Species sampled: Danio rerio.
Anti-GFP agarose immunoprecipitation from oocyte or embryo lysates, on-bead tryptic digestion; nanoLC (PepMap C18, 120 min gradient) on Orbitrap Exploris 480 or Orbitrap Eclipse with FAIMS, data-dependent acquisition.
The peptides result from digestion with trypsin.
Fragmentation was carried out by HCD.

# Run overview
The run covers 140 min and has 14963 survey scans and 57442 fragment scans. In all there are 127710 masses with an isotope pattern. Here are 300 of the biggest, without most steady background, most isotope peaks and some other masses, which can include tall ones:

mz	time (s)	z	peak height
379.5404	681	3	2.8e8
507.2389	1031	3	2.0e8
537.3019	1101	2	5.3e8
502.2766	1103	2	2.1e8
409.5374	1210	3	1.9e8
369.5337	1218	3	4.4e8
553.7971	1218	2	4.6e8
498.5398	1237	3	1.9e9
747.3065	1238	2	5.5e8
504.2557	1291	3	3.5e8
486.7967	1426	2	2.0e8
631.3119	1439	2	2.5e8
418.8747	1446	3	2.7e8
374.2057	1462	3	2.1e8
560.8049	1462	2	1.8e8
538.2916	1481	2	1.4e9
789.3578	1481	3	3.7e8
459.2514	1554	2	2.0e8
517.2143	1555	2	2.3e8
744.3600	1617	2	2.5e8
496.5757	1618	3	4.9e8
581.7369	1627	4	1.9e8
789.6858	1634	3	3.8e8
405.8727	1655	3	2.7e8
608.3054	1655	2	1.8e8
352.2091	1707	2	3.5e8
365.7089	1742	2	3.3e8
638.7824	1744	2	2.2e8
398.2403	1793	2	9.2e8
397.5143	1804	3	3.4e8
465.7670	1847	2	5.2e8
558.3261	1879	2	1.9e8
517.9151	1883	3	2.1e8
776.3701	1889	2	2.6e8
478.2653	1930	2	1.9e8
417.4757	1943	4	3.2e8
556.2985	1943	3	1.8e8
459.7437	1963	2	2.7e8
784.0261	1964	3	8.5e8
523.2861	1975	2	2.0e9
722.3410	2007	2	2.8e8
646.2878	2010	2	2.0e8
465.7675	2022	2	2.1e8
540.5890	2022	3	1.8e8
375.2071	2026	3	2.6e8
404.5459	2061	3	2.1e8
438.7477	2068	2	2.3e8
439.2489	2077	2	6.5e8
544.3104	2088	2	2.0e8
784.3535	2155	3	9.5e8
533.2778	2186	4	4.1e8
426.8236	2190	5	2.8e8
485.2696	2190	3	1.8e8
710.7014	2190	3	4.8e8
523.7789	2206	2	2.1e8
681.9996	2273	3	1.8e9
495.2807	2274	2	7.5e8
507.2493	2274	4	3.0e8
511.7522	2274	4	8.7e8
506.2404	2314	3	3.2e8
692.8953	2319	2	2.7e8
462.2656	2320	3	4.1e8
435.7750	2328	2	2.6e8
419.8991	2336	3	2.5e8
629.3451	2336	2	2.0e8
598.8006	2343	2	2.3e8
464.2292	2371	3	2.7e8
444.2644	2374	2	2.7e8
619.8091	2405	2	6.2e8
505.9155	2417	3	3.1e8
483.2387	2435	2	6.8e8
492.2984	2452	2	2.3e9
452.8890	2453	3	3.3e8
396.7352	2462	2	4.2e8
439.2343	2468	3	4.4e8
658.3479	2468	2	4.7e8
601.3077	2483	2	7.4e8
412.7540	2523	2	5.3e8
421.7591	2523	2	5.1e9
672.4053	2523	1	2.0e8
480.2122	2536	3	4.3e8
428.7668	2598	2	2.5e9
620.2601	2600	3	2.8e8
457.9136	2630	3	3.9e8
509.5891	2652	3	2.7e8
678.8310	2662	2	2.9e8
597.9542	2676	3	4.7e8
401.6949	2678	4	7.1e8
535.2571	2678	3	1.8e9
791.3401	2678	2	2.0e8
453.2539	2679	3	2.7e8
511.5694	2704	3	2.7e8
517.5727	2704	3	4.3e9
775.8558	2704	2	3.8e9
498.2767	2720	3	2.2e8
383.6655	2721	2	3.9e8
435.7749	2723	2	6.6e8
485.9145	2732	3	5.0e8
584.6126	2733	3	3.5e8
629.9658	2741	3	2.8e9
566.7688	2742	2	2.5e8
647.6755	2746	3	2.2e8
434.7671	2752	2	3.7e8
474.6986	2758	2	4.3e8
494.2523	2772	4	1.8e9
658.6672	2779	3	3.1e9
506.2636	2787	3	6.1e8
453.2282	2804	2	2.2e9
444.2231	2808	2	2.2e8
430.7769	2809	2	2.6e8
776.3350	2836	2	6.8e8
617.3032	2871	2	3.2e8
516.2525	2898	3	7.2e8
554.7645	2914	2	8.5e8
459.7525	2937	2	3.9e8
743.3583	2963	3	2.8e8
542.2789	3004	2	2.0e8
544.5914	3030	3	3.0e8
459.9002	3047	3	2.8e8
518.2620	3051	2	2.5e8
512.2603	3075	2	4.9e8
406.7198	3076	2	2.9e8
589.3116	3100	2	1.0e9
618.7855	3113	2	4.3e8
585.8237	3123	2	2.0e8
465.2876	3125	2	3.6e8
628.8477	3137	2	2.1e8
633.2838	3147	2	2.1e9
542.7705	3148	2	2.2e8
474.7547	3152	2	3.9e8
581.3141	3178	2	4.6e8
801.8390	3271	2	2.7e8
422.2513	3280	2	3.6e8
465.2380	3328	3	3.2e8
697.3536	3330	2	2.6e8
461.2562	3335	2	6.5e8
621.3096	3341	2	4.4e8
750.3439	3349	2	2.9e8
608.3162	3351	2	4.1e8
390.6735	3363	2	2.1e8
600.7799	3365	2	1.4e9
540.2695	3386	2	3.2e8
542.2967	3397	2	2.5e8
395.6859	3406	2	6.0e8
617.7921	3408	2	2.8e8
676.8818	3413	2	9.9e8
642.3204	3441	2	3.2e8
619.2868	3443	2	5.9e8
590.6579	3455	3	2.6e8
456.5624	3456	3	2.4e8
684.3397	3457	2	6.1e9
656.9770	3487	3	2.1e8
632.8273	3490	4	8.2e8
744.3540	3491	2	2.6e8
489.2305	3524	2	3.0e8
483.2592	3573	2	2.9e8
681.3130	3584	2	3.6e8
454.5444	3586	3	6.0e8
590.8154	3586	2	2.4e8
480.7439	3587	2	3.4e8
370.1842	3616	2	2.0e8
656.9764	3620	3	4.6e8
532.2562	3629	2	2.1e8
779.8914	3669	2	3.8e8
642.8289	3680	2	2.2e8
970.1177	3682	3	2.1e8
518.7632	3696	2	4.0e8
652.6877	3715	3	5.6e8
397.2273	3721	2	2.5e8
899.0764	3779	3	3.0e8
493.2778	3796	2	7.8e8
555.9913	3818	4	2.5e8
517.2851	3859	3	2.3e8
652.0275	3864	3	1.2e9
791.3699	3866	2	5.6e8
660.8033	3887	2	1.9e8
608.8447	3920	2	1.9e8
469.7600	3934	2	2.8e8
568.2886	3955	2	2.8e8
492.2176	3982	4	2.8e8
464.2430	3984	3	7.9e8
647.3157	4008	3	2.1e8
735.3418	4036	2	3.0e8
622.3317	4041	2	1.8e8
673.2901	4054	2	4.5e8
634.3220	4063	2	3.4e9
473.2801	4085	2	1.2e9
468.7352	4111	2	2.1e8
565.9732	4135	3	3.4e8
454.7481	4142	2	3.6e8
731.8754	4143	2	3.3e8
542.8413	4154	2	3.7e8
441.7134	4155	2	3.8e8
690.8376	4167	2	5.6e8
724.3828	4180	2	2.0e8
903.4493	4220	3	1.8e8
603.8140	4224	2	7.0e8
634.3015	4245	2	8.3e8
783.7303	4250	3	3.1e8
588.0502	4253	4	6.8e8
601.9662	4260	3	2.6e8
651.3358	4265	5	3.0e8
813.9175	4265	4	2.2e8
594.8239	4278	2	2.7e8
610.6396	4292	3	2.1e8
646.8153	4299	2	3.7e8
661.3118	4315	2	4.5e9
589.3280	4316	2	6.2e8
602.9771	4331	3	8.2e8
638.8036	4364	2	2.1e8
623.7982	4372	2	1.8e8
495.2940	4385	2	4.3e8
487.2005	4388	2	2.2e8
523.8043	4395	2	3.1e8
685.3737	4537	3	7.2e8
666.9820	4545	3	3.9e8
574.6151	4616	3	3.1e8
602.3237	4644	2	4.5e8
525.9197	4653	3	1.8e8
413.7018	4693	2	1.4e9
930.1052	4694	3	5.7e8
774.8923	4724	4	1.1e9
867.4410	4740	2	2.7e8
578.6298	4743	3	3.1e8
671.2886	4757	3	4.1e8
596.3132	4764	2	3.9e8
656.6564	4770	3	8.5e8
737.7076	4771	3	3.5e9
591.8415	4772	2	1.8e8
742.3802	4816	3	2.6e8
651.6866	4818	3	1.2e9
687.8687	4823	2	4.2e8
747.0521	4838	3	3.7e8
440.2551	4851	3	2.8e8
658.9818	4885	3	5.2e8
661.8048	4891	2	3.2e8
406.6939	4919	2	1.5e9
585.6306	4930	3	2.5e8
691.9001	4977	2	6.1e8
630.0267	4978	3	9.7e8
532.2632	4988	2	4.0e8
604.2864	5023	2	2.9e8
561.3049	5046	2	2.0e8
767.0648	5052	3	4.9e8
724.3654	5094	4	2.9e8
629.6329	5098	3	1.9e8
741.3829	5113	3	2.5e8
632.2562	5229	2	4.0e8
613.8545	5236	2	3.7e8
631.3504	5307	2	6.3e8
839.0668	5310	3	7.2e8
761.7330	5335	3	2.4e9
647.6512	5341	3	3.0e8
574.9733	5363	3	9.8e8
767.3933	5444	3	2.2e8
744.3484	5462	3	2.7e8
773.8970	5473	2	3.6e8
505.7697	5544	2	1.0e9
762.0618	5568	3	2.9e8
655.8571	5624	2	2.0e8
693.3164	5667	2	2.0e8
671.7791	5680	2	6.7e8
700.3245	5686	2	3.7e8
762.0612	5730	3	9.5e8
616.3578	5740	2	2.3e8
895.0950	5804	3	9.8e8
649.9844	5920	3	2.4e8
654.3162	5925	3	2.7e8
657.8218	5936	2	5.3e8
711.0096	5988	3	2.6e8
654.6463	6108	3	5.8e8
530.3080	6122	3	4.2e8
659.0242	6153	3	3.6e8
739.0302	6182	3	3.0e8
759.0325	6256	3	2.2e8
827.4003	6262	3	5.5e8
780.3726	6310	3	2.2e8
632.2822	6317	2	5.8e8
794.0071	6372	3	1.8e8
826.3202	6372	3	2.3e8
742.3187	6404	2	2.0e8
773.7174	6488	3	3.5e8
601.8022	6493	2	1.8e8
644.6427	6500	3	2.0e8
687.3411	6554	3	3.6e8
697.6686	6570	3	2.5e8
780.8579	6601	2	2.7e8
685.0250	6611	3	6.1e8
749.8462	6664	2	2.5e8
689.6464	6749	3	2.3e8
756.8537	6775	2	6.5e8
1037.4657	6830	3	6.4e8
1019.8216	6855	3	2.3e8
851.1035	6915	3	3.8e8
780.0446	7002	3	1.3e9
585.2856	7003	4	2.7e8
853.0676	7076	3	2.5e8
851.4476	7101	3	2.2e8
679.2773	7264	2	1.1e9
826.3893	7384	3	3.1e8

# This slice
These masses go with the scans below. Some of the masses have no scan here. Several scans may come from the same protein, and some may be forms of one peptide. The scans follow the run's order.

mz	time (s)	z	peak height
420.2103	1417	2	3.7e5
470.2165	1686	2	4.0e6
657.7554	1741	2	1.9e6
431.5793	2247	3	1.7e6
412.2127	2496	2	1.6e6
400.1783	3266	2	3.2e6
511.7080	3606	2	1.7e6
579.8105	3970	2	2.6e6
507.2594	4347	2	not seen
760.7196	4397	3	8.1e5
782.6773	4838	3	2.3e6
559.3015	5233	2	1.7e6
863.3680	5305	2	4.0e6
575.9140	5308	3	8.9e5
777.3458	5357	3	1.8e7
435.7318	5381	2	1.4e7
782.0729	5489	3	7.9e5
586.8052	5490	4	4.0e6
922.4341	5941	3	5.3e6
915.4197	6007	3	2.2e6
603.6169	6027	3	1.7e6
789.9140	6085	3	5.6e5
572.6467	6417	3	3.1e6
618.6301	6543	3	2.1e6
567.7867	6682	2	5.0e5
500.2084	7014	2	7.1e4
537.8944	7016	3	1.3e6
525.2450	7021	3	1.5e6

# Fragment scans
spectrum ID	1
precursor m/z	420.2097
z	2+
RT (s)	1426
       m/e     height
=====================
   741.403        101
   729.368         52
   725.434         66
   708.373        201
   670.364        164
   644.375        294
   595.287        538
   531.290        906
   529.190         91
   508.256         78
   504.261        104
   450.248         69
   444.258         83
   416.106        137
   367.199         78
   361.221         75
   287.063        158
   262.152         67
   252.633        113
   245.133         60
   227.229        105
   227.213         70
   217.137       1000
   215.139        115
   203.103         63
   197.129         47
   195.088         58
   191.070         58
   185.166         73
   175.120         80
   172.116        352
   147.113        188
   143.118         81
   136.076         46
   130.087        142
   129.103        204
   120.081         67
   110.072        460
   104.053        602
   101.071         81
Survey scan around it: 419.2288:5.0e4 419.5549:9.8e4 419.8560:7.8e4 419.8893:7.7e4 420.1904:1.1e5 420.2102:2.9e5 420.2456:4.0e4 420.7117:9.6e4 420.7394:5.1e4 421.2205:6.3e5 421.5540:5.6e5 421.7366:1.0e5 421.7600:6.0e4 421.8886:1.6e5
Fragment matches: {"y1 +R": 175.120, "y2 +S": 262.152, "y3 +V": 361.221, "y4 +M(+15.99)": 508.256, "y5 +S": 595.287, "y6 +L": 708.373, "b2 +ML": 245.133, "y4-CH4SO": 444.258, "y5-CH4SO": 531.290, "y6-CH4SO": 644.375, "a2": 217.137, "imm M": 104.053}
Ranked matches:
1. MLSM(+15.99)VSR (confidence 0.99)

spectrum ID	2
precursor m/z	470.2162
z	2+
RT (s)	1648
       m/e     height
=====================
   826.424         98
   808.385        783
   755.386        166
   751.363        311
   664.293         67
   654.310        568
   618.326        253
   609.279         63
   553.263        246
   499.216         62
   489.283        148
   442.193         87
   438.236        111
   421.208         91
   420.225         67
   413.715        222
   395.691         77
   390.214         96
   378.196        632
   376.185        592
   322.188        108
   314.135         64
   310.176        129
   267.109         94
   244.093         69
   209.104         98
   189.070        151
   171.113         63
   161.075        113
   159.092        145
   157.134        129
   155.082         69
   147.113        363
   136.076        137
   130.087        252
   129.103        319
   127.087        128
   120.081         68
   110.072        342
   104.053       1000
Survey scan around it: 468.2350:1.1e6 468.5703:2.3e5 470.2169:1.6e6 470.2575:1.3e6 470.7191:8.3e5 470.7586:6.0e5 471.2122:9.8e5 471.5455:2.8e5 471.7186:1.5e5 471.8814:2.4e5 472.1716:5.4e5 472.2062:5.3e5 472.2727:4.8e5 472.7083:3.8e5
Fragment matches: {"y1 +K": 147.113, "y2 +Y": 310.176, "y3 +Q": 438.236, "y4 +D": 553.263, "y5 +T": 654.310, "y6 +P": 751.363, "y6^2+": 376.185, "y7 +G": 808.385, "b2 +MG": 189.070, "y1-H2O": 129.103, "y1-NH3": 130.087, "y3-H2O": 420.225, "y3-NH3": 421.208, "y7-H2O^2+": 395.691, "a2": 161.075, "GP-CO internal": 127.087, "GP internal": 155.082, "DQ internal": 244.093, "PTD internal": 314.135, "PTDQ internal": 442.193, "imm M": 104.053, "imm Y": 136.076}
Ranked matches:
1. MGPTDQYK (confidence 0.99)
Looks chimeric with: LAHEVGWK, 2+, precursor 470.26. Ions: b3 322.188, y3 390.214, y4 489.283, y5 618.326, y6 755.386, y7 826.424

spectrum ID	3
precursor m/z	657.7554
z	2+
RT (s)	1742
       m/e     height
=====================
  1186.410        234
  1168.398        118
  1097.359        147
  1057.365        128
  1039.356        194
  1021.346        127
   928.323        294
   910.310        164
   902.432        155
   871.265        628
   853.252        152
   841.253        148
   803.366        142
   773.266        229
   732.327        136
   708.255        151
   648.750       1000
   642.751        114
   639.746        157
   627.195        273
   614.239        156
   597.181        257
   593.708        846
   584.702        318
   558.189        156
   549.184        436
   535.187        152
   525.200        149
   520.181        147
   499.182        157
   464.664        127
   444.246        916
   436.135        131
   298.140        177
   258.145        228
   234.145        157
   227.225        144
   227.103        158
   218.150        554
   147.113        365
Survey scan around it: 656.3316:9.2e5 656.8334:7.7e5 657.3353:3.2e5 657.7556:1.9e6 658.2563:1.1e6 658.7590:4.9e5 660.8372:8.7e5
Fragment matches: none made
Ranked matches: no peptide assigned

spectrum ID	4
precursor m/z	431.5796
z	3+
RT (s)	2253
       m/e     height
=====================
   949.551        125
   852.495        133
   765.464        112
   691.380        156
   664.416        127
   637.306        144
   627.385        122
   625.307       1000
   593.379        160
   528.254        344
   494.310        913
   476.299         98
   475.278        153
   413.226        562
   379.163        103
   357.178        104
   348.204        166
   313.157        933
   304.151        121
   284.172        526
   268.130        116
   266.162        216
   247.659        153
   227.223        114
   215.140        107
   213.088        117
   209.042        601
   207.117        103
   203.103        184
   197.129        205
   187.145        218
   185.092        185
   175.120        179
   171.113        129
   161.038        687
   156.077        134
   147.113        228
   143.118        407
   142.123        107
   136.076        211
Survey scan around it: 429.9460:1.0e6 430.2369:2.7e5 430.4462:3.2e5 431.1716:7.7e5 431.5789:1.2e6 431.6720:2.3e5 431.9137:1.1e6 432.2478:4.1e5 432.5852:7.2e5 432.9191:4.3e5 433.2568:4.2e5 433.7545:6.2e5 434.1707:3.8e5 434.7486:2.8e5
Fragment matches: {"y1 +K": 147.113, "y2 +H": 284.172, "y4 +PI": 494.310, "y4^2+": 247.659, "y5 +V": 593.379, "y6 +A": 664.416, "y7 +T": 765.464, "y8 +S": 852.495, "y9 +P": 949.551, "y9^2+": 475.278, "b2 +LT": 215.140, "y2-H2O": 266.162, "y4-H2O": 476.299, "b2-H2O": 197.129, "a2": 187.145, "PIH internal": 348.204, "PSTA internal": 357.178}
Ranked matches:
1. LTEPSTAVPIHK (confidence 0.99)

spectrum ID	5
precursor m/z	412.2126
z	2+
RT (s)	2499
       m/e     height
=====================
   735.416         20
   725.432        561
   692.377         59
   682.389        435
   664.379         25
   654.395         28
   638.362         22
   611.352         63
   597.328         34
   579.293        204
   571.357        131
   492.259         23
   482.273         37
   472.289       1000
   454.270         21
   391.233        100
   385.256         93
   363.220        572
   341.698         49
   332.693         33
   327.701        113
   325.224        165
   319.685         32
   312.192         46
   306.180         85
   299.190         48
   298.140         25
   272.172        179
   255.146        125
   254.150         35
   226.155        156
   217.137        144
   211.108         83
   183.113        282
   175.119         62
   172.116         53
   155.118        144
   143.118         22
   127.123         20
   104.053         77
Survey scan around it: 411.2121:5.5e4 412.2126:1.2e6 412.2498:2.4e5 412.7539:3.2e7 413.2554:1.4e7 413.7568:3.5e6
Relative to scan 1, this peptide measures about 15.99 Da lighter. Shared peaks include that scan's y1. Moved by the same mass: that scan's y4 to 492.259, y5 to 579.293, y6 to 692.377.
Fragment matches: {"y1 +R": 175.119, "y4 +MVS": 492.259, "y5 +S": 579.293, "y6 +L": 692.377, "a2": 217.137, "imm M": 104.053}
Ranked matches:
1. MLSMVSR (confidence 0.90)

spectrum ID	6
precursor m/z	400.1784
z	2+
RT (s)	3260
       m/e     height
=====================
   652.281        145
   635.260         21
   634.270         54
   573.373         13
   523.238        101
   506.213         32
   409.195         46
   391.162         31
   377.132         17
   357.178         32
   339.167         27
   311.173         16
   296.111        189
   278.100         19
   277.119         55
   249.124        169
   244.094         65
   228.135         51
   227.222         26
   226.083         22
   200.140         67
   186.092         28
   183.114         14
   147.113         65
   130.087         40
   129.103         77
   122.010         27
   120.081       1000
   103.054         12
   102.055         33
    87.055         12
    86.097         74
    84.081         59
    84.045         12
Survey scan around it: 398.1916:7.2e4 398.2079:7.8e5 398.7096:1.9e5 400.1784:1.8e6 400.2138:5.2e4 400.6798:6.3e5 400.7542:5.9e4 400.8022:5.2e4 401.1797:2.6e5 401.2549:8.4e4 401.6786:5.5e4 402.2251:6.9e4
Fragment matches: none made
Ranked matches: no reliable match

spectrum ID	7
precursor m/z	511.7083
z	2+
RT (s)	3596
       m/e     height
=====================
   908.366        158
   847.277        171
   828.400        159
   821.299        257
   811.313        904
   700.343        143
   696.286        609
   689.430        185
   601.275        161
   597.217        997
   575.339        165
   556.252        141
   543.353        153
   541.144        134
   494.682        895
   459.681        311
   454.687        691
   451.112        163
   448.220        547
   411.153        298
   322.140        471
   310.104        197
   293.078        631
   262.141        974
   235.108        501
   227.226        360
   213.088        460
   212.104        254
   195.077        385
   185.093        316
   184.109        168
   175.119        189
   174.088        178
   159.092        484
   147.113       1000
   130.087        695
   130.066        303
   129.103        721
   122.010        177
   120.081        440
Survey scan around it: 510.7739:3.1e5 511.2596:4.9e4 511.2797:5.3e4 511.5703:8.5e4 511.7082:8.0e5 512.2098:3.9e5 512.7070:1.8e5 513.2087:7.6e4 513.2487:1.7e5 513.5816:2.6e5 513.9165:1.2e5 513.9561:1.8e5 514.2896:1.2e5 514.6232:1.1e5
Fragment matches: {"y1 +K": 147.113, "y2 +D": 262.141, "y3 +W": 448.220, "y4 +C[+45.9877]": 597.217, "y5 +V": 696.286, "y6 +D": 811.313, "y7 +P": 908.366, "y7^2+": 454.687, "b2 +NP": 212.104, "y1-H2O": 129.103, "y1-NH3": 130.087, "b2-NH3": 195.077, "b3-NH3": 310.104, "a2": 184.109, "PD-CO internal": 185.093, "PD internal": 213.088, "C[+45.9877]WD internal": 451.112, "imm W": 159.092}
Ranked matches:
1. NPDVC[+45.9877]WDK (confidence 0.90)

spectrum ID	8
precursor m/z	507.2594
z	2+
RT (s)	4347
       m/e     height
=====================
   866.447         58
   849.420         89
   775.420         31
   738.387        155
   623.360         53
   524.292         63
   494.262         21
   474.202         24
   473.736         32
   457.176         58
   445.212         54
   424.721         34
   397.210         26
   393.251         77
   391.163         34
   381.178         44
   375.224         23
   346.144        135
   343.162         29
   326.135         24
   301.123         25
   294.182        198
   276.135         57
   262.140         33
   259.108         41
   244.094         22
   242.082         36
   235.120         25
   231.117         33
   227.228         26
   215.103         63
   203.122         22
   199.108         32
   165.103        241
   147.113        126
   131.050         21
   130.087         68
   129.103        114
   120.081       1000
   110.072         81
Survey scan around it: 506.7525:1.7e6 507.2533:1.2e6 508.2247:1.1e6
Fragment matches: {"y1 +K": 147.113, "y2 +F": 294.182, "y3 +V": 393.251, "y4 +M": 524.292, "y5 +V": 623.360, "y6 +D": 738.387, "y7 +Q": 866.447, "b2 +FQ": 276.135, "b3 +D": 391.163, "y1-H2O": 129.103, "y1-NH3": 130.087, "y7-NH3": 849.420, "y7-H2O^2+": 424.721, "b2-NH3": 259.108, "VM-CO internal": 203.122, "DV internal": 215.103, "VM internal": 231.117, "QD internal": 244.094, "QDV internal": 343.162, "DVM internal": 346.144, "DVMV internal": 445.212, "QDVM internal": 474.202, "imm F": 120.081}
Ranked matches:
1. FQDVMVFK (confidence 0.99)

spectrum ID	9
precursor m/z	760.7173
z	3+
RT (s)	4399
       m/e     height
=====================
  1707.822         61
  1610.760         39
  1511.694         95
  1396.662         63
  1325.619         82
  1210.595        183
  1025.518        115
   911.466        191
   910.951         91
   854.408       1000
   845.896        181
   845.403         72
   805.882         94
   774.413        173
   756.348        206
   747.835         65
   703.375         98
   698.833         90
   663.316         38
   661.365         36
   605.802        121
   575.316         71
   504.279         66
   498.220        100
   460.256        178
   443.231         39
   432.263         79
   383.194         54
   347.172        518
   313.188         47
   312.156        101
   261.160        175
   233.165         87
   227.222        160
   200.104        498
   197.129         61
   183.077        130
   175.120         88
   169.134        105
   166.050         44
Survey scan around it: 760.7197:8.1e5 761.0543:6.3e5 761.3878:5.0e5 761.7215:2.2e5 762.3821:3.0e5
Fragment matches: {"y1 +R": 175.120, "y4 +SLE": 504.279, "y5 +A": 575.316, "y6 +Q": 703.375, "y7 +A": 774.413, "y8 +H": 911.466, "y9 +N": 1025.518, "y11 +GQ": 1210.595, "y11^2+": 605.802, "y12 +D": 1325.619, "y12^2+": 663.316, "y13 +A": 1396.662, "y13^2+": 698.833, "y14 +D": 1511.694, "y14^2+": 756.348, "y15 +V": 1610.760, "y15^2+": 805.882, "y16 +P": 1707.822, "y16^2+": 854.408, "y17^2+ +I": 910.951, "b2 +AQ": 200.104, "b3 +F": 347.172, "b4 +L": 460.256, "y14-NH3^2+": 747.835, "y16-H2O^2+": 845.403, "y16-NH3^2+": 845.896, "b2-NH3": 183.077, "b4-NH3": 443.231, "a4": 432.263, "PV-CO internal": 169.134, "PV internal": 197.129, "FL-CO internal": 233.165, "FL internal": 261.160, "PVD internal": 312.156, "PVDA internal": 383.194, "PVDAD internal": 498.220}
Ranked matches:
1. AQFLIPVDADGQNHAQASLER (confidence 0.99)

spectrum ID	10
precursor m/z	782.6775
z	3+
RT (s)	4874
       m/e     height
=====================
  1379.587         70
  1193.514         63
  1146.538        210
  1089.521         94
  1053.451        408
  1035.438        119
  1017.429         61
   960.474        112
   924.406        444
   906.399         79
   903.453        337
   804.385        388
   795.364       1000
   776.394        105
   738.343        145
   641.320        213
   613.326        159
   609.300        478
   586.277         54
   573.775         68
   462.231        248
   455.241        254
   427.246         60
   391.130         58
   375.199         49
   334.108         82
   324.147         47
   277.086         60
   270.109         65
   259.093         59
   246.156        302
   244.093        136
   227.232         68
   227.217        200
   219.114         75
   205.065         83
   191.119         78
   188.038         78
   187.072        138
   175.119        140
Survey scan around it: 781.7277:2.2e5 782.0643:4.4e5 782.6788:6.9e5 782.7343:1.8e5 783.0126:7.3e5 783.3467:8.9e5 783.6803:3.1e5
Fragment matches: {"y1 +R": 175.119, "y2 +A": 246.156, "y3 +E": 375.199, "y4 +S": 462.231, "y5 +F": 609.300, "y6 +E": 738.343, "y7 +G": 795.364, "y8 +E": 924.406, "y9 +E": 1053.451, "b2 +AF": 219.114, "b4 +VH": 455.241, "b5 +W": 641.320, "b6 +Y": 804.385, "b7 +V": 903.453, "b8 +G": 960.474, "b9 +E": 1089.521, "b10 +G": 1146.538, "b10^2+": 573.775, "y8-H2O": 906.399, "y9-H2O": 1035.438, "y11-CH4SO": 1193.514, "a2": 191.119, "a4": 427.246, "a5": 613.326, "a6": 776.394, "GE internal": 187.072, "GM(+15.99) internal": 205.065, "GEG internal": 244.093, "EE internal": 259.093, "M(+15.99)E internal": 277.086, "HW internal": 324.147, "EGM(+15.99) internal": 334.108, "GEGM(+15.99) internal": 391.130, "VHWY internal": 586.277}
Ranked matches:
1. AFVHWYVGEGM(+15.99)EEGEFSEAR (confidence 0.99)

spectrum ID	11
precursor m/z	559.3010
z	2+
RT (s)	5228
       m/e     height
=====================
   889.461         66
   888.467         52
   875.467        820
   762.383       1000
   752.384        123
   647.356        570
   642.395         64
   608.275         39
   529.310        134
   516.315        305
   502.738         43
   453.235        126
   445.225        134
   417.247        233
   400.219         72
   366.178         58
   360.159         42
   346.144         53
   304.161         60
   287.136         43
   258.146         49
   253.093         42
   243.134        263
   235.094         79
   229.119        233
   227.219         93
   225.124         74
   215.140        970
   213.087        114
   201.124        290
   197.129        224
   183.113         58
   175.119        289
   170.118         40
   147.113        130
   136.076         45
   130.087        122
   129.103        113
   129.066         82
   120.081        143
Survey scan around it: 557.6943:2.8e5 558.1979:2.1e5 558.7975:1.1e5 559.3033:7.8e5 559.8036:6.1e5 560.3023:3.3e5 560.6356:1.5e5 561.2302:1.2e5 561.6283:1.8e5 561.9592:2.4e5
Fragment matches: {"y1 +R": 175.119, "y2 +E": 304.161, "y3 +L": 417.247, "y4 +V": 516.315, "y5 +M": 647.356, "y6 +D": 762.383, "y7 +I": 875.467, "b2 +EI": 243.134, "y2-NH3": 287.136, "y3-NH3": 400.219, "b2-H2O": 225.124, "b4-H2O": 453.235, "a2": 215.140, "ID-CO internal": 201.124, "ID internal": 229.119, "DMV internal": 346.144, "IDM internal": 360.159}
Ranked matches:
1. EIIDMVLER (confidence 0.99)

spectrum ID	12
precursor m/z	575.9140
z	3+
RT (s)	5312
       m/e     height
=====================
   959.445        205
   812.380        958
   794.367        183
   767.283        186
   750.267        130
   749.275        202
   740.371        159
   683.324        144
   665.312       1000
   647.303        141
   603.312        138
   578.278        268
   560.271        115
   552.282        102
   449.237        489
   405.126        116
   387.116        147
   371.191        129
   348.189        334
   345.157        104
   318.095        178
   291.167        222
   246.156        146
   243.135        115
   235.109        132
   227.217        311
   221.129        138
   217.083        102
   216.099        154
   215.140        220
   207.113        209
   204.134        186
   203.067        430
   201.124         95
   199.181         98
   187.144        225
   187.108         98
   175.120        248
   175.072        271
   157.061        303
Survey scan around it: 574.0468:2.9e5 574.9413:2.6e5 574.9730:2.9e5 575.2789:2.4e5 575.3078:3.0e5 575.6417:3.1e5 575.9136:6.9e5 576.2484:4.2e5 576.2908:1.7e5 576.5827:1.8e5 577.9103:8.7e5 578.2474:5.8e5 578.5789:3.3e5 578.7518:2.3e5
Fragment matches: {"y2 +GK": 204.134, "y3 +S": 291.167, "y4 +G": 348.189, "y5 +T": 449.237, "y6 +E": 578.278, "y7 +S": 665.312, "y8 +F": 812.380, "y9 +F": 959.445, "b2 +SD": 203.067, "b3 +D": 318.095, "b4 +S": 405.126, "b7 +FNT": 767.283, "y2-NH3": 187.108, "y6-H2O": 560.271, "y7-H2O": 647.303, "y8-H2O": 794.367, "b4-H2O": 387.116, "b7-H2O": 749.275, "b7-NH3": 750.267, "a2": 175.072, "SF-CO internal": 207.113, "NT internal": 216.099, "SE internal": 217.083, "SF internal": 235.109}
Ranked matches:
1. SDDSFNTFFSETGSGK (confidence 0.99)

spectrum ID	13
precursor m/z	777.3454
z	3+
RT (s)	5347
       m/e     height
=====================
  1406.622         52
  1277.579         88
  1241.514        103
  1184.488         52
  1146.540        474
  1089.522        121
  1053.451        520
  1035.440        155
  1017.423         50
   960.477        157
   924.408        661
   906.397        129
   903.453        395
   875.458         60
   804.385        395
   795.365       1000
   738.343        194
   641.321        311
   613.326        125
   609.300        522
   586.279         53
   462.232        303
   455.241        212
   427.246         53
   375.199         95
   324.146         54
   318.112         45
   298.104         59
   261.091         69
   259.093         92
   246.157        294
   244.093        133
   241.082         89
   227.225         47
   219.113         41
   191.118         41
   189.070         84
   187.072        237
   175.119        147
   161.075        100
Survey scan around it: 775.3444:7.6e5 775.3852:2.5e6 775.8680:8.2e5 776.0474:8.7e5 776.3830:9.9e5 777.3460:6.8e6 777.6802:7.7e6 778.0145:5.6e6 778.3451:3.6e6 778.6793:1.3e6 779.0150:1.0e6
Compared with scan 10, this peptide measures about 16.00 Da lighter. Shared peaks include scan 10's y2, y3, y4, y5, y6, y7, y8 and y9.
Fragment matches: {"y1 +R": 175.119, "y2 +A": 246.157, "y3 +E": 375.199, "y4 +S": 462.232, "y5 +F": 609.300, "y6 +E": 738.343, "y7 +G": 795.365, "y8 +E": 924.408, "y9 +E": 1053.451, "y10 +M": 1184.488, "y11 +G": 1241.514, "b2 +AF": 219.113, "b4 +VH": 455.241, "b5 +W": 641.321, "b6 +Y": 804.385, "b7 +V": 903.453, "b8 +G": 960.477, "b9 +E": 1089.522, "b10 +G": 1146.540, "b11 +M": 1277.579, "b12 +E": 1406.622, "y8-H2O": 906.397, "y9-H2O": 1035.440, "a2": 191.118, "a4": 427.246, "a5": 613.326, "a7": 875.458, "GM-CO internal": 161.075, "GE internal": 187.072, "GM internal": 189.070, "EE-H2O internal": 241.082, "GEG internal": 244.093, "EE internal": 259.093, "ME internal": 261.091, "EGM internal": 318.112, "HW internal": 324.146, "VHWY internal": 586.279}
Ranked matches:
1. AFVHWYVGEGMEEGEFSEAR (confidence 0.99)

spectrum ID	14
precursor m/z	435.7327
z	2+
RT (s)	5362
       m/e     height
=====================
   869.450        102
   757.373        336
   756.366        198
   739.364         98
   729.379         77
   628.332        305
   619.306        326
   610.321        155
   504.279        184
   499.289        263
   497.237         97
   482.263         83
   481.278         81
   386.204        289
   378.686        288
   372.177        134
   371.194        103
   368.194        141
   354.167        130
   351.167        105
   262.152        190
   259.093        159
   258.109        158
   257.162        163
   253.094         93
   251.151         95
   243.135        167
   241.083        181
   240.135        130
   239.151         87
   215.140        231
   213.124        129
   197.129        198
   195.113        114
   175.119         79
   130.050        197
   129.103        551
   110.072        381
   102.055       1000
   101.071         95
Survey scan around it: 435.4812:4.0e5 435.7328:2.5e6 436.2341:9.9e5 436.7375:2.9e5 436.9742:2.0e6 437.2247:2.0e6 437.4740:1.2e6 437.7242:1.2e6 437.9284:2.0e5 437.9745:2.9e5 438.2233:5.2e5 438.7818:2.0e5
Fragment matches: {"y4": 386.204, "y5 +I": 499.289, "y6 +E": 628.332, "b2 +EL": 243.135, "b3 +E": 372.177, "y4-H2O": 368.194, "y5-NH3": 482.263, "y6-H2O": 610.321, "b3-H2O": 354.167, "a1": 102.055, "a2": 215.140}
Ranked matches:
1. ELEIGVPN (confidence 0.35)
2. IHDLTDR isolated at M+1 (confidence 0.05)
3. none of these (confidence 0.60)
Different peptides fit this precursor.

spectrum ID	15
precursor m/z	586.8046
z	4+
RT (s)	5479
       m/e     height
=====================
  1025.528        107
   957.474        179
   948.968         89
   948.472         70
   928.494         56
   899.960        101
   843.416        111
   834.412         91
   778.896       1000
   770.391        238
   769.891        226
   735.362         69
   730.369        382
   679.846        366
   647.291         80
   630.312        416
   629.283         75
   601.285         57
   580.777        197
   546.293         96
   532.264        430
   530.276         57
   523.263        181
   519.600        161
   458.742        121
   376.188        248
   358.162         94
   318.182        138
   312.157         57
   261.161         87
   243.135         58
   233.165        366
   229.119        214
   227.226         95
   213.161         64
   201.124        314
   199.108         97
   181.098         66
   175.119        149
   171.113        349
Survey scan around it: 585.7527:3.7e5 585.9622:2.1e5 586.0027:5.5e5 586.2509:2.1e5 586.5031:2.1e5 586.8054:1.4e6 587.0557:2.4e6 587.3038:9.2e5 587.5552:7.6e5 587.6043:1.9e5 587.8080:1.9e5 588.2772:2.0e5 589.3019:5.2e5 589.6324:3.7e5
Fragment matches: {"y1 +R": 175.119, "y4 +GHY": 532.264, "y5 +N(+0.98)": 647.291, "y7^2+ +IR": 458.742, "y8^2+ +E": 523.263, "y9^2+ +D": 580.777, "y10^2+ +V": 630.312, "y11^2+ +V": 679.846, "y12^2+ +T": 730.369, "y13^2+ +P": 778.896, "y13^3+": 519.600, "y14^2+ +E": 843.416, "y15^2+ +L": 899.960, "y16^2+ +D": 957.474, "b2 +AV": 171.113, "b3 +F": 318.182, "b5 +ID": 546.293, "y13-H2O^2+": 769.891, "y13-NH3^2+": 770.391, "y14-H2O^2+": 834.412, "y16-H2O^2+": 948.472, "y16-NH3^2+": 948.968, "PT-H2O internal": 181.098, "PT internal": 199.108, "TV internal": 201.124, "ID internal": 229.119, "FI-CO internal": 233.165, "LE internal": 243.135, "FI internal": 261.161, "DLE internal": 358.162, "FID internal": 376.188}
Ranked matches:
1. AVFIDLEPTVVDEIRN(+0.98)GHYR (confidence 0.98)

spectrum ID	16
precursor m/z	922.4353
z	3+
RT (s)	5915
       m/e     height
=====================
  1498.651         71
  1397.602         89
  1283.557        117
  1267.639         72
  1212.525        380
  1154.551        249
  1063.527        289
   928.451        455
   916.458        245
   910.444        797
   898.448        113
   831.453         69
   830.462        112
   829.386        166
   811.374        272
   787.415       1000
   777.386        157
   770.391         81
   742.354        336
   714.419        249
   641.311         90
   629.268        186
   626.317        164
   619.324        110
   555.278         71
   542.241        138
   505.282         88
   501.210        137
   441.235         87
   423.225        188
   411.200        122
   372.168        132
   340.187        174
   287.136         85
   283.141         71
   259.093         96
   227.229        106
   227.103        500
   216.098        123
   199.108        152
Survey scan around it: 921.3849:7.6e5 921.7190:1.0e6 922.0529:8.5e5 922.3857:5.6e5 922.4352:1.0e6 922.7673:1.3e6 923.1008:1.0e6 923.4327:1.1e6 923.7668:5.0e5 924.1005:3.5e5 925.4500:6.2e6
Fragment matches: {"y4": 505.282, "y5 +N": 619.324, "y7 +PA": 787.415, "y8 +E": 916.458, "y9 +F": 1063.527, "y10 +C[+45.9877]": 1212.525, "y11 +A": 1283.557, "y12 +N": 1397.602, "y13 +T": 1498.651, "b3 +AYH": 372.168, "b4 +E": 501.210, "b5 +Q": 629.268, "b6 +L": 742.354, "b7 +S": 829.386, "b8 +V": 928.451, "b10 +PE": 1154.551, "b11 +I": 1267.639, "b14^2+ +TNA": 777.386, "y7-NH3": 770.391, "y8-H2O": 898.448, "b7-H2O": 811.374, "b8-H2O": 910.444, "PE-CO internal": 199.108, "TN internal": 216.098, "PE internal": 227.103, "PAN internal": 283.141, "TNA internal": 287.136, "PEI internal": 340.187, "PANQ internal": 411.200, "PEIT internal": 441.235, "PANQM internal": 542.241, "PEITN internal": 555.278, "PEITNA internal": 626.317, "PANQMV internal": 641.311}
Ranked matches:
1. AYHEQLSVPEITNAC[+45.9877]FEPANQMVK (confidence 0.90)

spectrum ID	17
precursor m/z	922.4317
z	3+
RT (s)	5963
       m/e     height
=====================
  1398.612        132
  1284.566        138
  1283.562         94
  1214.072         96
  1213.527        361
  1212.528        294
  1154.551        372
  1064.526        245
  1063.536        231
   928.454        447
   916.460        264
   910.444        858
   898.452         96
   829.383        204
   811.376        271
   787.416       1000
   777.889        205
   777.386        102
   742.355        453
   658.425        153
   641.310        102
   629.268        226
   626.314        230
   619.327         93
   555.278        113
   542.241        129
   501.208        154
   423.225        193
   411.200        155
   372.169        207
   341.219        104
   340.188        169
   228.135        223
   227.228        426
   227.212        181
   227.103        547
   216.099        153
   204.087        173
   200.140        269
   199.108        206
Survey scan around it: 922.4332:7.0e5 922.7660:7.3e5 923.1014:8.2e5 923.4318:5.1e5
Same precursor as scan 16. Shared peaks include scan 16's b10, b14^2+, y5, y7, y8, y9, y10 and y11.
Fragment matches: {"y5": 619.327, "y7 +PA": 787.416, "y8 +E": 916.460, "y9 +F": 1063.536, "y10 +C[+45.9877]": 1212.528, "y11 +A": 1283.562, "b3 +AYH": 372.169, "b4 +E": 501.208, "b5 +Q": 629.268, "b6 +L": 742.355, "b7 +S": 829.383, "b8 +V": 928.454, "b10 +PE": 1154.551, "b14^2+": 777.386, "y8-H2O": 898.452, "b7-H2O": 811.376, "b8-H2O": 910.444, "PE-CO internal": 199.108, "TN internal": 216.099, "PE internal": 227.103, "PEI internal": 340.188, "PANQ internal": 411.200, "PANQM internal": 542.241, "PEITN internal": 555.278, "PEITNA internal": 626.314, "PANQMV internal": 641.310, "y10 isotope": 1213.527, "y11 isotope": 1284.566}
Ranked matches:
1. AYHEQLSVPEITNAC[+45.9877]FEPANQMVK (confidence 0.90)

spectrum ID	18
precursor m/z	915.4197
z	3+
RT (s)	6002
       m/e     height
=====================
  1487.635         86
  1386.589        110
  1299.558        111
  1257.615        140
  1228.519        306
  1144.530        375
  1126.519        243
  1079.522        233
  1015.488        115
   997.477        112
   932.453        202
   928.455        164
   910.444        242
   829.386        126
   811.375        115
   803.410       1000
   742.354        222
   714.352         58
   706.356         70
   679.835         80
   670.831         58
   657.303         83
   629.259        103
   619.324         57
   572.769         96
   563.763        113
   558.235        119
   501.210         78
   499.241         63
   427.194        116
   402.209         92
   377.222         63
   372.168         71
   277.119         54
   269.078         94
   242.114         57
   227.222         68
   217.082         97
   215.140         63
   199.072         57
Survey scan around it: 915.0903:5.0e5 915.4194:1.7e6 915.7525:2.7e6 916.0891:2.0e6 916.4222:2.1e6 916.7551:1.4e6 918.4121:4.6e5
Fragment matches: {"y3 +MVK": 377.222, "y5 +NQ": 619.324, "y6 +S": 706.356, "y7 +P": 803.410, "y7^2+": 402.209, "y8 +E": 932.453, "y9 +F": 1079.522, "y10 +C[+45.9877]": 1228.519, "y11 +A": 1299.558, "y12 +S": 1386.589, "y13 +T": 1487.635, "b3 +AYH": 372.168, "b4 +E": 501.210, "b6 +QL": 742.354, "b7 +S": 829.386, "b8 +V": 928.455, "b9 +S": 1015.488, "b10 +E": 1144.530, "b10^2+": 572.769, "b11 +I": 1257.615, "b12^2+ +T": 679.835, "b7-H2O": 811.375, "b8-H2O": 910.444, "b9-H2O": 997.477, "b9-H2O^2+": 499.241, "b10-H2O": 1126.519, "b10-H2O^2+": 563.763, "b12-H2O^2+": 670.831, "b13-H2O^2+": 714.352, "SE-H2O internal": 199.072, "IT internal": 215.140, "SE internal": 217.082, "FE internal": 277.119, "PSNQ internal": 427.194, "YHEQ internal": 558.235, "PSNQMV internal": 657.303}
Ranked matches:
1. AYHEQLSVSEITSAC[+45.9877]FEPSNQMVK (confidence 0.90)

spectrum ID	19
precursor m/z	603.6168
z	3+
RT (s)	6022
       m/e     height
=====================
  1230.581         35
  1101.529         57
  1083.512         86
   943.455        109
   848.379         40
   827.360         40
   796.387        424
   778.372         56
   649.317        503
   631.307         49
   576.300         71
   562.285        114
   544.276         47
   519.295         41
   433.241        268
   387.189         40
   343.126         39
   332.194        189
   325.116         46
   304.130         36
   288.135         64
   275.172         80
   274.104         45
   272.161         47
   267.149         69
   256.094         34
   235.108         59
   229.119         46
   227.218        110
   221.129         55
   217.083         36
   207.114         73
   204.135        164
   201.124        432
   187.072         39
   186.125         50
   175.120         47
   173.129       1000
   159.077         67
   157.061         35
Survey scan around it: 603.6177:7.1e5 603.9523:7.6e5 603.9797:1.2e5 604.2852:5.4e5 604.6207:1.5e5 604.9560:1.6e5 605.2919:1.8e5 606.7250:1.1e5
Fragment matches: {"y2 +GK": 204.135, "y3 +A": 275.172, "y4 +G": 332.194, "y5 +T": 433.241, "y6 +E": 562.285, "y7 +S": 649.317, "y8 +F": 796.387, "y9 +F": 943.455, "y11 +GT": 1101.529, "b2 +SL": 201.124, "b3 +A": 272.161, "b4 +D": 387.189, "y2-H2O": 186.125, "y6-H2O": 544.276, "y7-H2O": 631.307, "y8-H2O": 778.372, "y11-H2O": 1083.512, "y12-H2O": 1230.581, "b9-H2O": 848.379, "a2": 173.129, "GT internal": 159.077, "AD internal": 187.072, "SF-CO internal": 207.114, "SE internal": 217.083, "SF internal": 235.108, "ADS-H2O internal": 256.094, "ADS internal": 274.104}
Ranked matches:
1. SLADSSFGTFFSETGAGK (confidence 0.99)

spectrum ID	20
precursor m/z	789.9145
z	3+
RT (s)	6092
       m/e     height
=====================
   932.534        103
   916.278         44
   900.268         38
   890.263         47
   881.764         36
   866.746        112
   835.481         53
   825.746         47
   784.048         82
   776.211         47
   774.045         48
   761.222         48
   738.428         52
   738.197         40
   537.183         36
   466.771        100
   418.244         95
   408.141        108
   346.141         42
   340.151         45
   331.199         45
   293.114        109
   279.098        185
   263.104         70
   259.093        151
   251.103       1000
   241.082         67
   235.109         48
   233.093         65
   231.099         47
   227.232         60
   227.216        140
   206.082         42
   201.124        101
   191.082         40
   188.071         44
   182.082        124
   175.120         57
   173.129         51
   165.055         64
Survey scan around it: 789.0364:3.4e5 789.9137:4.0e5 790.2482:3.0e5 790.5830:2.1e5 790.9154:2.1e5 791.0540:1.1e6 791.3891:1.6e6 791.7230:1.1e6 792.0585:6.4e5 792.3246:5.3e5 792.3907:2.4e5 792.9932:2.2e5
Fragment matches: {"y1 +Y": 182.082, "b2 +DY": 279.098, "b3 +E": 408.141, "b4 +E": 537.183, "y2-H2O": 293.114, "a2": 251.103, "EE-CO internal": 231.099, "EE-H2O internal": 241.082, "EE internal": 259.093}
Ranked matches:
1. DYEEVAADSTDDC(+45.99)GEDEEEY plus a calcium ion in place of two protons (+37.947 Da), site not determined (confidence 0.40)
2. none of these (confidence 0.60)

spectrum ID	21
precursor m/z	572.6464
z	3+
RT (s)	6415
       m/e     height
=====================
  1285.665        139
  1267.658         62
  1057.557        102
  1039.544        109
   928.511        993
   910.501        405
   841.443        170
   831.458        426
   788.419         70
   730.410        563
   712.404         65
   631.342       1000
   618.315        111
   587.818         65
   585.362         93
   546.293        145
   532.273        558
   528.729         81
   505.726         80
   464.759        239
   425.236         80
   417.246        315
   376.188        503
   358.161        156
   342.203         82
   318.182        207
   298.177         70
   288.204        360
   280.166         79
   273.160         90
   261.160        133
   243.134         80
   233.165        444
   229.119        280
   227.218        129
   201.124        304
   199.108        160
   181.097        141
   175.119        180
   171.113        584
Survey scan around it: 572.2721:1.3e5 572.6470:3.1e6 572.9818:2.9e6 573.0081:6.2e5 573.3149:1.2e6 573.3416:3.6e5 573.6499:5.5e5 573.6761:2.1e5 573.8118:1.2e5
Relative to scan 15, the neutral mass is about 628.27 Da lighter. Recurring here: that scan's b2, b3, b5 and y1. Moved by the same mass, divided by the ion's charge: scan 15's y13^2+ to 464.759 (y8^2+ here).
Fragment matches: {"y1 +R": 175.119, "y2 +I": 288.204, "y3 +E": 417.246, "y4 +D": 532.273, "y5 +V": 631.342, "y6 +V": 730.410, "y7 +T": 831.458, "y8 +P": 928.511, "y8^2+": 464.759, "y9 +E": 1057.557, "y11 +DL": 1285.665, "b2 +AV": 171.113, "b3 +F": 318.182, "b5 +ID": 546.293, "b7 +LE": 788.419, "y6-H2O": 712.404, "y8-H2O": 910.501, "y9-H2O": 1039.544, "y11-H2O": 1267.658, "PT-H2O internal": 181.097, "PT internal": 199.108, "TV internal": 201.124, "ID internal": 229.119, "FI-CO internal": 233.165, "LE internal": 243.134, "FI internal": 261.160, "PTV-H2O internal": 280.166, "PTV internal": 298.177, "IDL internal": 342.203, "DLE internal": 358.161, "FID internal": 376.188}
Ranked matches:
1. AVFIDLEPTVVDEIR (confidence 0.99)

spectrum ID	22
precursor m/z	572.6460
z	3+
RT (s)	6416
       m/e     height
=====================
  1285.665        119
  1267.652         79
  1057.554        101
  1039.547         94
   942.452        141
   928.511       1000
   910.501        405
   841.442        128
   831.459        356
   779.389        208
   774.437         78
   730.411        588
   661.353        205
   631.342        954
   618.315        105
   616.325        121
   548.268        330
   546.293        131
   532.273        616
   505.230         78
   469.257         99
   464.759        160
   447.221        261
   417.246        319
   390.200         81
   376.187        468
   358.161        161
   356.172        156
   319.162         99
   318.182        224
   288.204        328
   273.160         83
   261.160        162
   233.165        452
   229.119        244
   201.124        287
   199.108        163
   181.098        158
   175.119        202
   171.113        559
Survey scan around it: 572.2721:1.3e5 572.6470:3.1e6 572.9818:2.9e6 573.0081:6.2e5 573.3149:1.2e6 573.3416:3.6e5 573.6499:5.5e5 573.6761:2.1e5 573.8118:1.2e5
The same precursor as scan 21 and at about the same time. Recurring here: that scan's y4, y5, y6, y7, y8, y8^2+, y9 and y11.
Fragment matches: {"y1 +R": 175.119, "y2 +I": 288.204, "y3 +E": 417.246, "y4 +D": 532.273, "y5 +V": 631.342, "y6 +V": 730.411, "y7 +T": 831.459, "y8 +P": 928.511, "y8^2+": 464.759, "y9 +E": 1057.554, "y11 +DL": 1285.665, "b2 +AV": 171.113, "b3 +F": 318.182, "b5 +ID": 546.293, "y8-H2O": 910.501, "y9-H2O": 1039.547, "y11-H2O": 1267.652, "PT-H2O internal": 181.098, "PT internal": 199.108, "TV internal": 201.124, "ID internal": 229.119, "FI-CO internal": 233.165, "FI internal": 261.160, "DLE internal": 358.161, "FID internal": 376.187}
Ranked matches:
1. AVFIDLEPTVVDEIR (confidence 0.99)
Looks chimeric with: AFHIFYYLLTGAGDK, 3+, precursor 572.63. Ions: y3 319.162, b3 356.172, y4 390.200, y5 447.221, b4 469.257, y6 548.268, b5 616.325, y7 661.353, y8 774.437, b6 779.389, b7 942.452

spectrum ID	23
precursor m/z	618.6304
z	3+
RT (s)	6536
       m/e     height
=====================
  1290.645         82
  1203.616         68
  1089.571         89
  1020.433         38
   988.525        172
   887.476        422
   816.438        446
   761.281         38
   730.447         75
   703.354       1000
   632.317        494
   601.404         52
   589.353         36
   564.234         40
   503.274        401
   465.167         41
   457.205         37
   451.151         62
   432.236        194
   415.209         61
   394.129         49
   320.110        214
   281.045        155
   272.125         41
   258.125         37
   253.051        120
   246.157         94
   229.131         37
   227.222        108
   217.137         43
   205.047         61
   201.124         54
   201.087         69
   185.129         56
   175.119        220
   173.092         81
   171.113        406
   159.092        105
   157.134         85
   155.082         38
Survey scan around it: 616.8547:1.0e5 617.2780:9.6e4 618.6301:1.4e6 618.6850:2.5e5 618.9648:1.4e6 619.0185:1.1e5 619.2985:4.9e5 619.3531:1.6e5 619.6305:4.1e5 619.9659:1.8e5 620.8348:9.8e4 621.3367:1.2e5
Fragment matches: {"y1 +R": 175.119, "y2 +A": 246.157, "y3 +W": 432.236, "y4 +A": 503.274, "y5 +E": 632.317, "y6 +A": 703.354, "y7 +I": 816.438, "y8 +A": 887.476, "y9 +T": 988.525, "y10 +T": 1089.571, "y11 +N": 1203.616, "y12 +S": 1290.645, "b2 +AV": 171.113, "b3 +C[+45.9877]": 320.110, "b4 +M": 451.151, "b5 +L": 564.234, "y2-NH3": 229.131, "y3-NH3": 415.209, "b10-H2O": 1020.433, "TA-H2O internal": 155.082, "AI-CO internal": 157.134, "TA internal": 173.092, "AI internal": 185.129, "AE internal": 201.087, "LS internal": 201.124, "C[+45.9877]M-CO internal": 253.051, "AW internal": 258.125, "AEA internal": 272.125, "C[+45.9877]M internal": 281.045, "C[+45.9877]ML internal": 394.129, "imm W": 159.092}
Ranked matches:
1. AVC[+45.9877]MLSNTTAIAEAWAR (confidence 0.90)

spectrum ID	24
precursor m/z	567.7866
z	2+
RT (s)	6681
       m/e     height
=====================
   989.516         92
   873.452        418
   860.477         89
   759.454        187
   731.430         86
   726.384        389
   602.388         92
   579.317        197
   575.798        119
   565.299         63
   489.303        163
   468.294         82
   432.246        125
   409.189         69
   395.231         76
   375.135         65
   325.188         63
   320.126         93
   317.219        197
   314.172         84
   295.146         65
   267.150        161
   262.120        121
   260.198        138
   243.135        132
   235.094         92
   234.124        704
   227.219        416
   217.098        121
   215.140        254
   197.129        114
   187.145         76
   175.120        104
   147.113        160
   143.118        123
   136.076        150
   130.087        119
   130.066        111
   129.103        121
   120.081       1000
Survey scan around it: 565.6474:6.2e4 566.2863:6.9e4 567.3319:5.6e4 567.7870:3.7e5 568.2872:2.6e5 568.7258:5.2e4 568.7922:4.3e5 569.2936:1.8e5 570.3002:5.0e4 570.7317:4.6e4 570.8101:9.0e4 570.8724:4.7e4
Fragment matches: {"y1 +K": 147.113, "y2 +L": 260.198, "y3 +G": 317.219, "y4 +D": 432.246, "y5 +F": 579.317, "y6 +F": 726.384, "y7 +F": 873.452, "b2 +NF": 262.120, "b3 +F": 409.189, "y1-H2O": 129.103, "y1-NH3": 130.087, "a2": 234.124, "FF-CO internal": 267.150, "FF internal": 295.146, "FDG internal": 320.126, "imm F": 120.081}
Ranked matches:
1. NFFFFDGLK (confidence 0.99)
Looks chimeric with: EIAVSTLEEELTQLK, 3+, precursor 568.31. Ions: b2 243.135, b3 314.172, y4 489.303, y5 602.388, y6 731.430, y7 860.477, y8 989.516

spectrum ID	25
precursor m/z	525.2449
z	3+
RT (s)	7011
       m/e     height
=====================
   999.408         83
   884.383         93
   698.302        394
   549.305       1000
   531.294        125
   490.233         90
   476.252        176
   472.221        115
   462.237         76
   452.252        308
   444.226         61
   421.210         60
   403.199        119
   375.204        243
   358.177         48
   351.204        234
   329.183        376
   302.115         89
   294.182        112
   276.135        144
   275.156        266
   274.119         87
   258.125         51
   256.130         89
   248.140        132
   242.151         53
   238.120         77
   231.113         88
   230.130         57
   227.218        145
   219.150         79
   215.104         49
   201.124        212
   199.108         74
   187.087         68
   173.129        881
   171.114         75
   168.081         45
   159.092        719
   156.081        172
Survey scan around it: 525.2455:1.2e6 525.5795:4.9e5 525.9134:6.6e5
Fragment matches: {"y2 +FK": 294.182, "y3 +G": 351.204, "y4 +T": 452.252, "y5 +P": 549.305, "y5^2+": 275.156, "y6 +C[+45.9877]": 698.302, "y7 +W": 884.383, "y8 +D": 999.408, "b2 +SI": 201.124, "b3 +Q": 329.183, "b4 +F": 476.252, "y5-H2O": 531.294, "a2": 173.129, "PT-CO internal": 171.114, "PT internal": 199.108, "VD internal": 215.104, "PTG-H2O internal": 238.120, "IQ internal": 242.151, "QF-CO internal": 248.140, "PTG internal": 256.130, "DW-CO internal": 274.119, "QF internal": 276.135, "DW internal": 302.115, "QFV internal": 375.204, "PTGF internal": 403.199, "QFVD internal": 490.233, "imm W": 159.092}
Ranked matches:
1. SIQFVDWC[+45.9877]PTGFK (confidence 0.90)

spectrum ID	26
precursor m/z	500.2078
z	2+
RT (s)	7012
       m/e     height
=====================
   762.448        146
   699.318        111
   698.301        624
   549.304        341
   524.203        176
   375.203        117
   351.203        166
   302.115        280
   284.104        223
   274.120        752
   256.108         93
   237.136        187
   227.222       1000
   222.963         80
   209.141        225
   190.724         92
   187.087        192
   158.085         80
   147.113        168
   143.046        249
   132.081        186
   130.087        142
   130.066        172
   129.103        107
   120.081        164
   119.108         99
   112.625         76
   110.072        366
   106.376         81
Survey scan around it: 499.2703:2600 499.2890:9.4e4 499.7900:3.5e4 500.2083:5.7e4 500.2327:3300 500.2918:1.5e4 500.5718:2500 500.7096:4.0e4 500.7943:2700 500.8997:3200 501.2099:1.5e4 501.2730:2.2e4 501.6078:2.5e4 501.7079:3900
Against scan 25, this peptide measures about 574.31 Da lighter. Shared peaks include that scan's y3, y5 and y6.
Fragment matches: {"y1 +K": 147.113, "y3 +GF": 351.203, "y5 +PT": 549.304, "y6 +C[+45.9877]": 698.301, "b2 +DW": 302.115, "y1-H2O": 129.103, "y1-NH3": 130.087, "b2-H2O": 284.104, "a2": 274.120, "imm F": 120.081}
Ranked matches:
1. DWC[+45.9877]PTGFK (confidence 0.80)
2. none of these (confidence 0.20)

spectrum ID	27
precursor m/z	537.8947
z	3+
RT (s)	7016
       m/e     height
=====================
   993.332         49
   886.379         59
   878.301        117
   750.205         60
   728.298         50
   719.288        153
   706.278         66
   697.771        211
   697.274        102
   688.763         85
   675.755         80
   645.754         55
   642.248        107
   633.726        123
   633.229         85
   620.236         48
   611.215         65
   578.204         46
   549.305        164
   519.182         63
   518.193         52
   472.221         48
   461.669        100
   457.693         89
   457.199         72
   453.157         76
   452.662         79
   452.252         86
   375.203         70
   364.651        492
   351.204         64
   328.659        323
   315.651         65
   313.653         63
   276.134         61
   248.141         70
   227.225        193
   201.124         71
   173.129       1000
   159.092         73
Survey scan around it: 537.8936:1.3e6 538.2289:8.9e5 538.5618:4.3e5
Fragment matches: {"y3 +GFK": 351.204, "y4 +T": 452.252, "y5 +P": 549.305, "y8^2+ +D[+37.9469]WC[+45.9877]": 519.182, "y10^2+ +FV": 642.248, "y11^2+ +Q": 706.278, "b2 +SI": 201.124, "b6": 728.298, "y11-H2O^2+": 697.274, "y11-NH3^2+": 697.771, "a2": 173.129, "QF-CO internal": 248.141, "QF internal": 276.134, "QFV internal": 375.203, "imm W": 159.092}
Ranked matches:
1. SIQFVDWC(+45.99)PTGFK plus a calcium ion in place of two protons (+37.947 Da), site not determined (confidence 0.40)
2. none of these (confidence 0.60)

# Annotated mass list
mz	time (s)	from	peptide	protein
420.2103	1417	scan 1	MLSM(+15.99)VSR	ndufa4a
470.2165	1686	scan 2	MGPTDQYK	ndufa4a
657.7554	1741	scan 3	unknown	-
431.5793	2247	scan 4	LTEPSTAVPIHK	rab3gap1
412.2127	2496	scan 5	MLSMVSR	ndufa4a
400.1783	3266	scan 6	unknown	-
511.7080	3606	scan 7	NPDVC[+45.9877]WDK	ndufa4a
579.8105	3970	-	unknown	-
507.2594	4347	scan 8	FQDVMVFK	srm
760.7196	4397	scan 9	AQFLIPVDADGQNHAQASLER	sae1
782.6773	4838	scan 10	AFVHWYVGEGM(+15.99)EEGEFSEAR	tuba4l
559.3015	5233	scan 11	EIIDMVLER	a variant or close relative of tuba4l
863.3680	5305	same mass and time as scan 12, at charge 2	SDDSFNTFFSETGSGK	a variant or close relative of tuba4l
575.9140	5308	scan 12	SDDSFNTFFSETGSGK	a variant or close relative of tuba4l
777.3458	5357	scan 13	AFVHWYVGEGMEEGEFSEAR	tuba4l
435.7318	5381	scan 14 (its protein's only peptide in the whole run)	ELEIGVPN (only a guess)	afg2a, if the peptide is right (rests on one peptide)
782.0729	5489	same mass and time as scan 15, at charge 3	AVFIDLEPTVVDEIRN(+0.98)GHYR	tuba4l
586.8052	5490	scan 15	AVFIDLEPTVVDEIRN(+0.98)GHYR	tuba4l
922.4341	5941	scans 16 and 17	AYHEQLSVPEITNAC[+45.9877]FEPANQMVK	tuba4l
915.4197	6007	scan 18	AYHEQLSVSEITSAC[+45.9877]FEPSNQMVK	a variant or close relative of tuba4l
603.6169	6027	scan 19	SLADSSFGTFFSETGAGK	tuba4l
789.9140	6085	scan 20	DYEEVAADSTDDC(+45.99)GEDEEEY with a calcium ion in place of two protons (+37.947 Da) (unlocalised) (only a guess)	tuba4l, if the peptide is right
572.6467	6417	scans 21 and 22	AVFIDLEPTVVDEIR	tuba4l
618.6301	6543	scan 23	AVC[+45.9877]MLSNTTAIAEAWAR	a variant or close relative of tuba4l
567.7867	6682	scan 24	NFFFFDGLK	sae1
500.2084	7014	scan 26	DWC[+45.9877]PTGFK (uncertain)	tuba4l, if the peptide is right
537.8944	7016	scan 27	SIQFVDWC(+45.99)PTGFK with a calcium ion in place of two protons (+37.947 Da); the site is not settled (only a guess)	tuba4l, if the peptide is right
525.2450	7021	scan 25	SIQFVDWC[+45.9877]PTGFK	tuba4l

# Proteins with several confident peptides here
- Scans 1, 2, 5 and 7: 3 peptides of Cytochrome c oxidase subunit NDUFA4 (ndufa4a, Q7ZTT8). These scans cover residues 1-7, 40-47 and 57-64 of its 82 residues.
- Scans 9 and 24: 2 peptides of SUMO-activating enzyme subunit 1 (sae1, Q6IQS6). These scans cover residues 79-99 and 329-337 of its 348 residues.
- Scans 10, 11, 12, 13, 15, 16, 17, 18, 19, 21, 22, 23 and 25: 10 peptides of Tubulin, alpha 4 like isoform X1 (tuba4l, A0AC58H0C5) or of its close relatives. Scans 20, 26 and 27 may belong here too.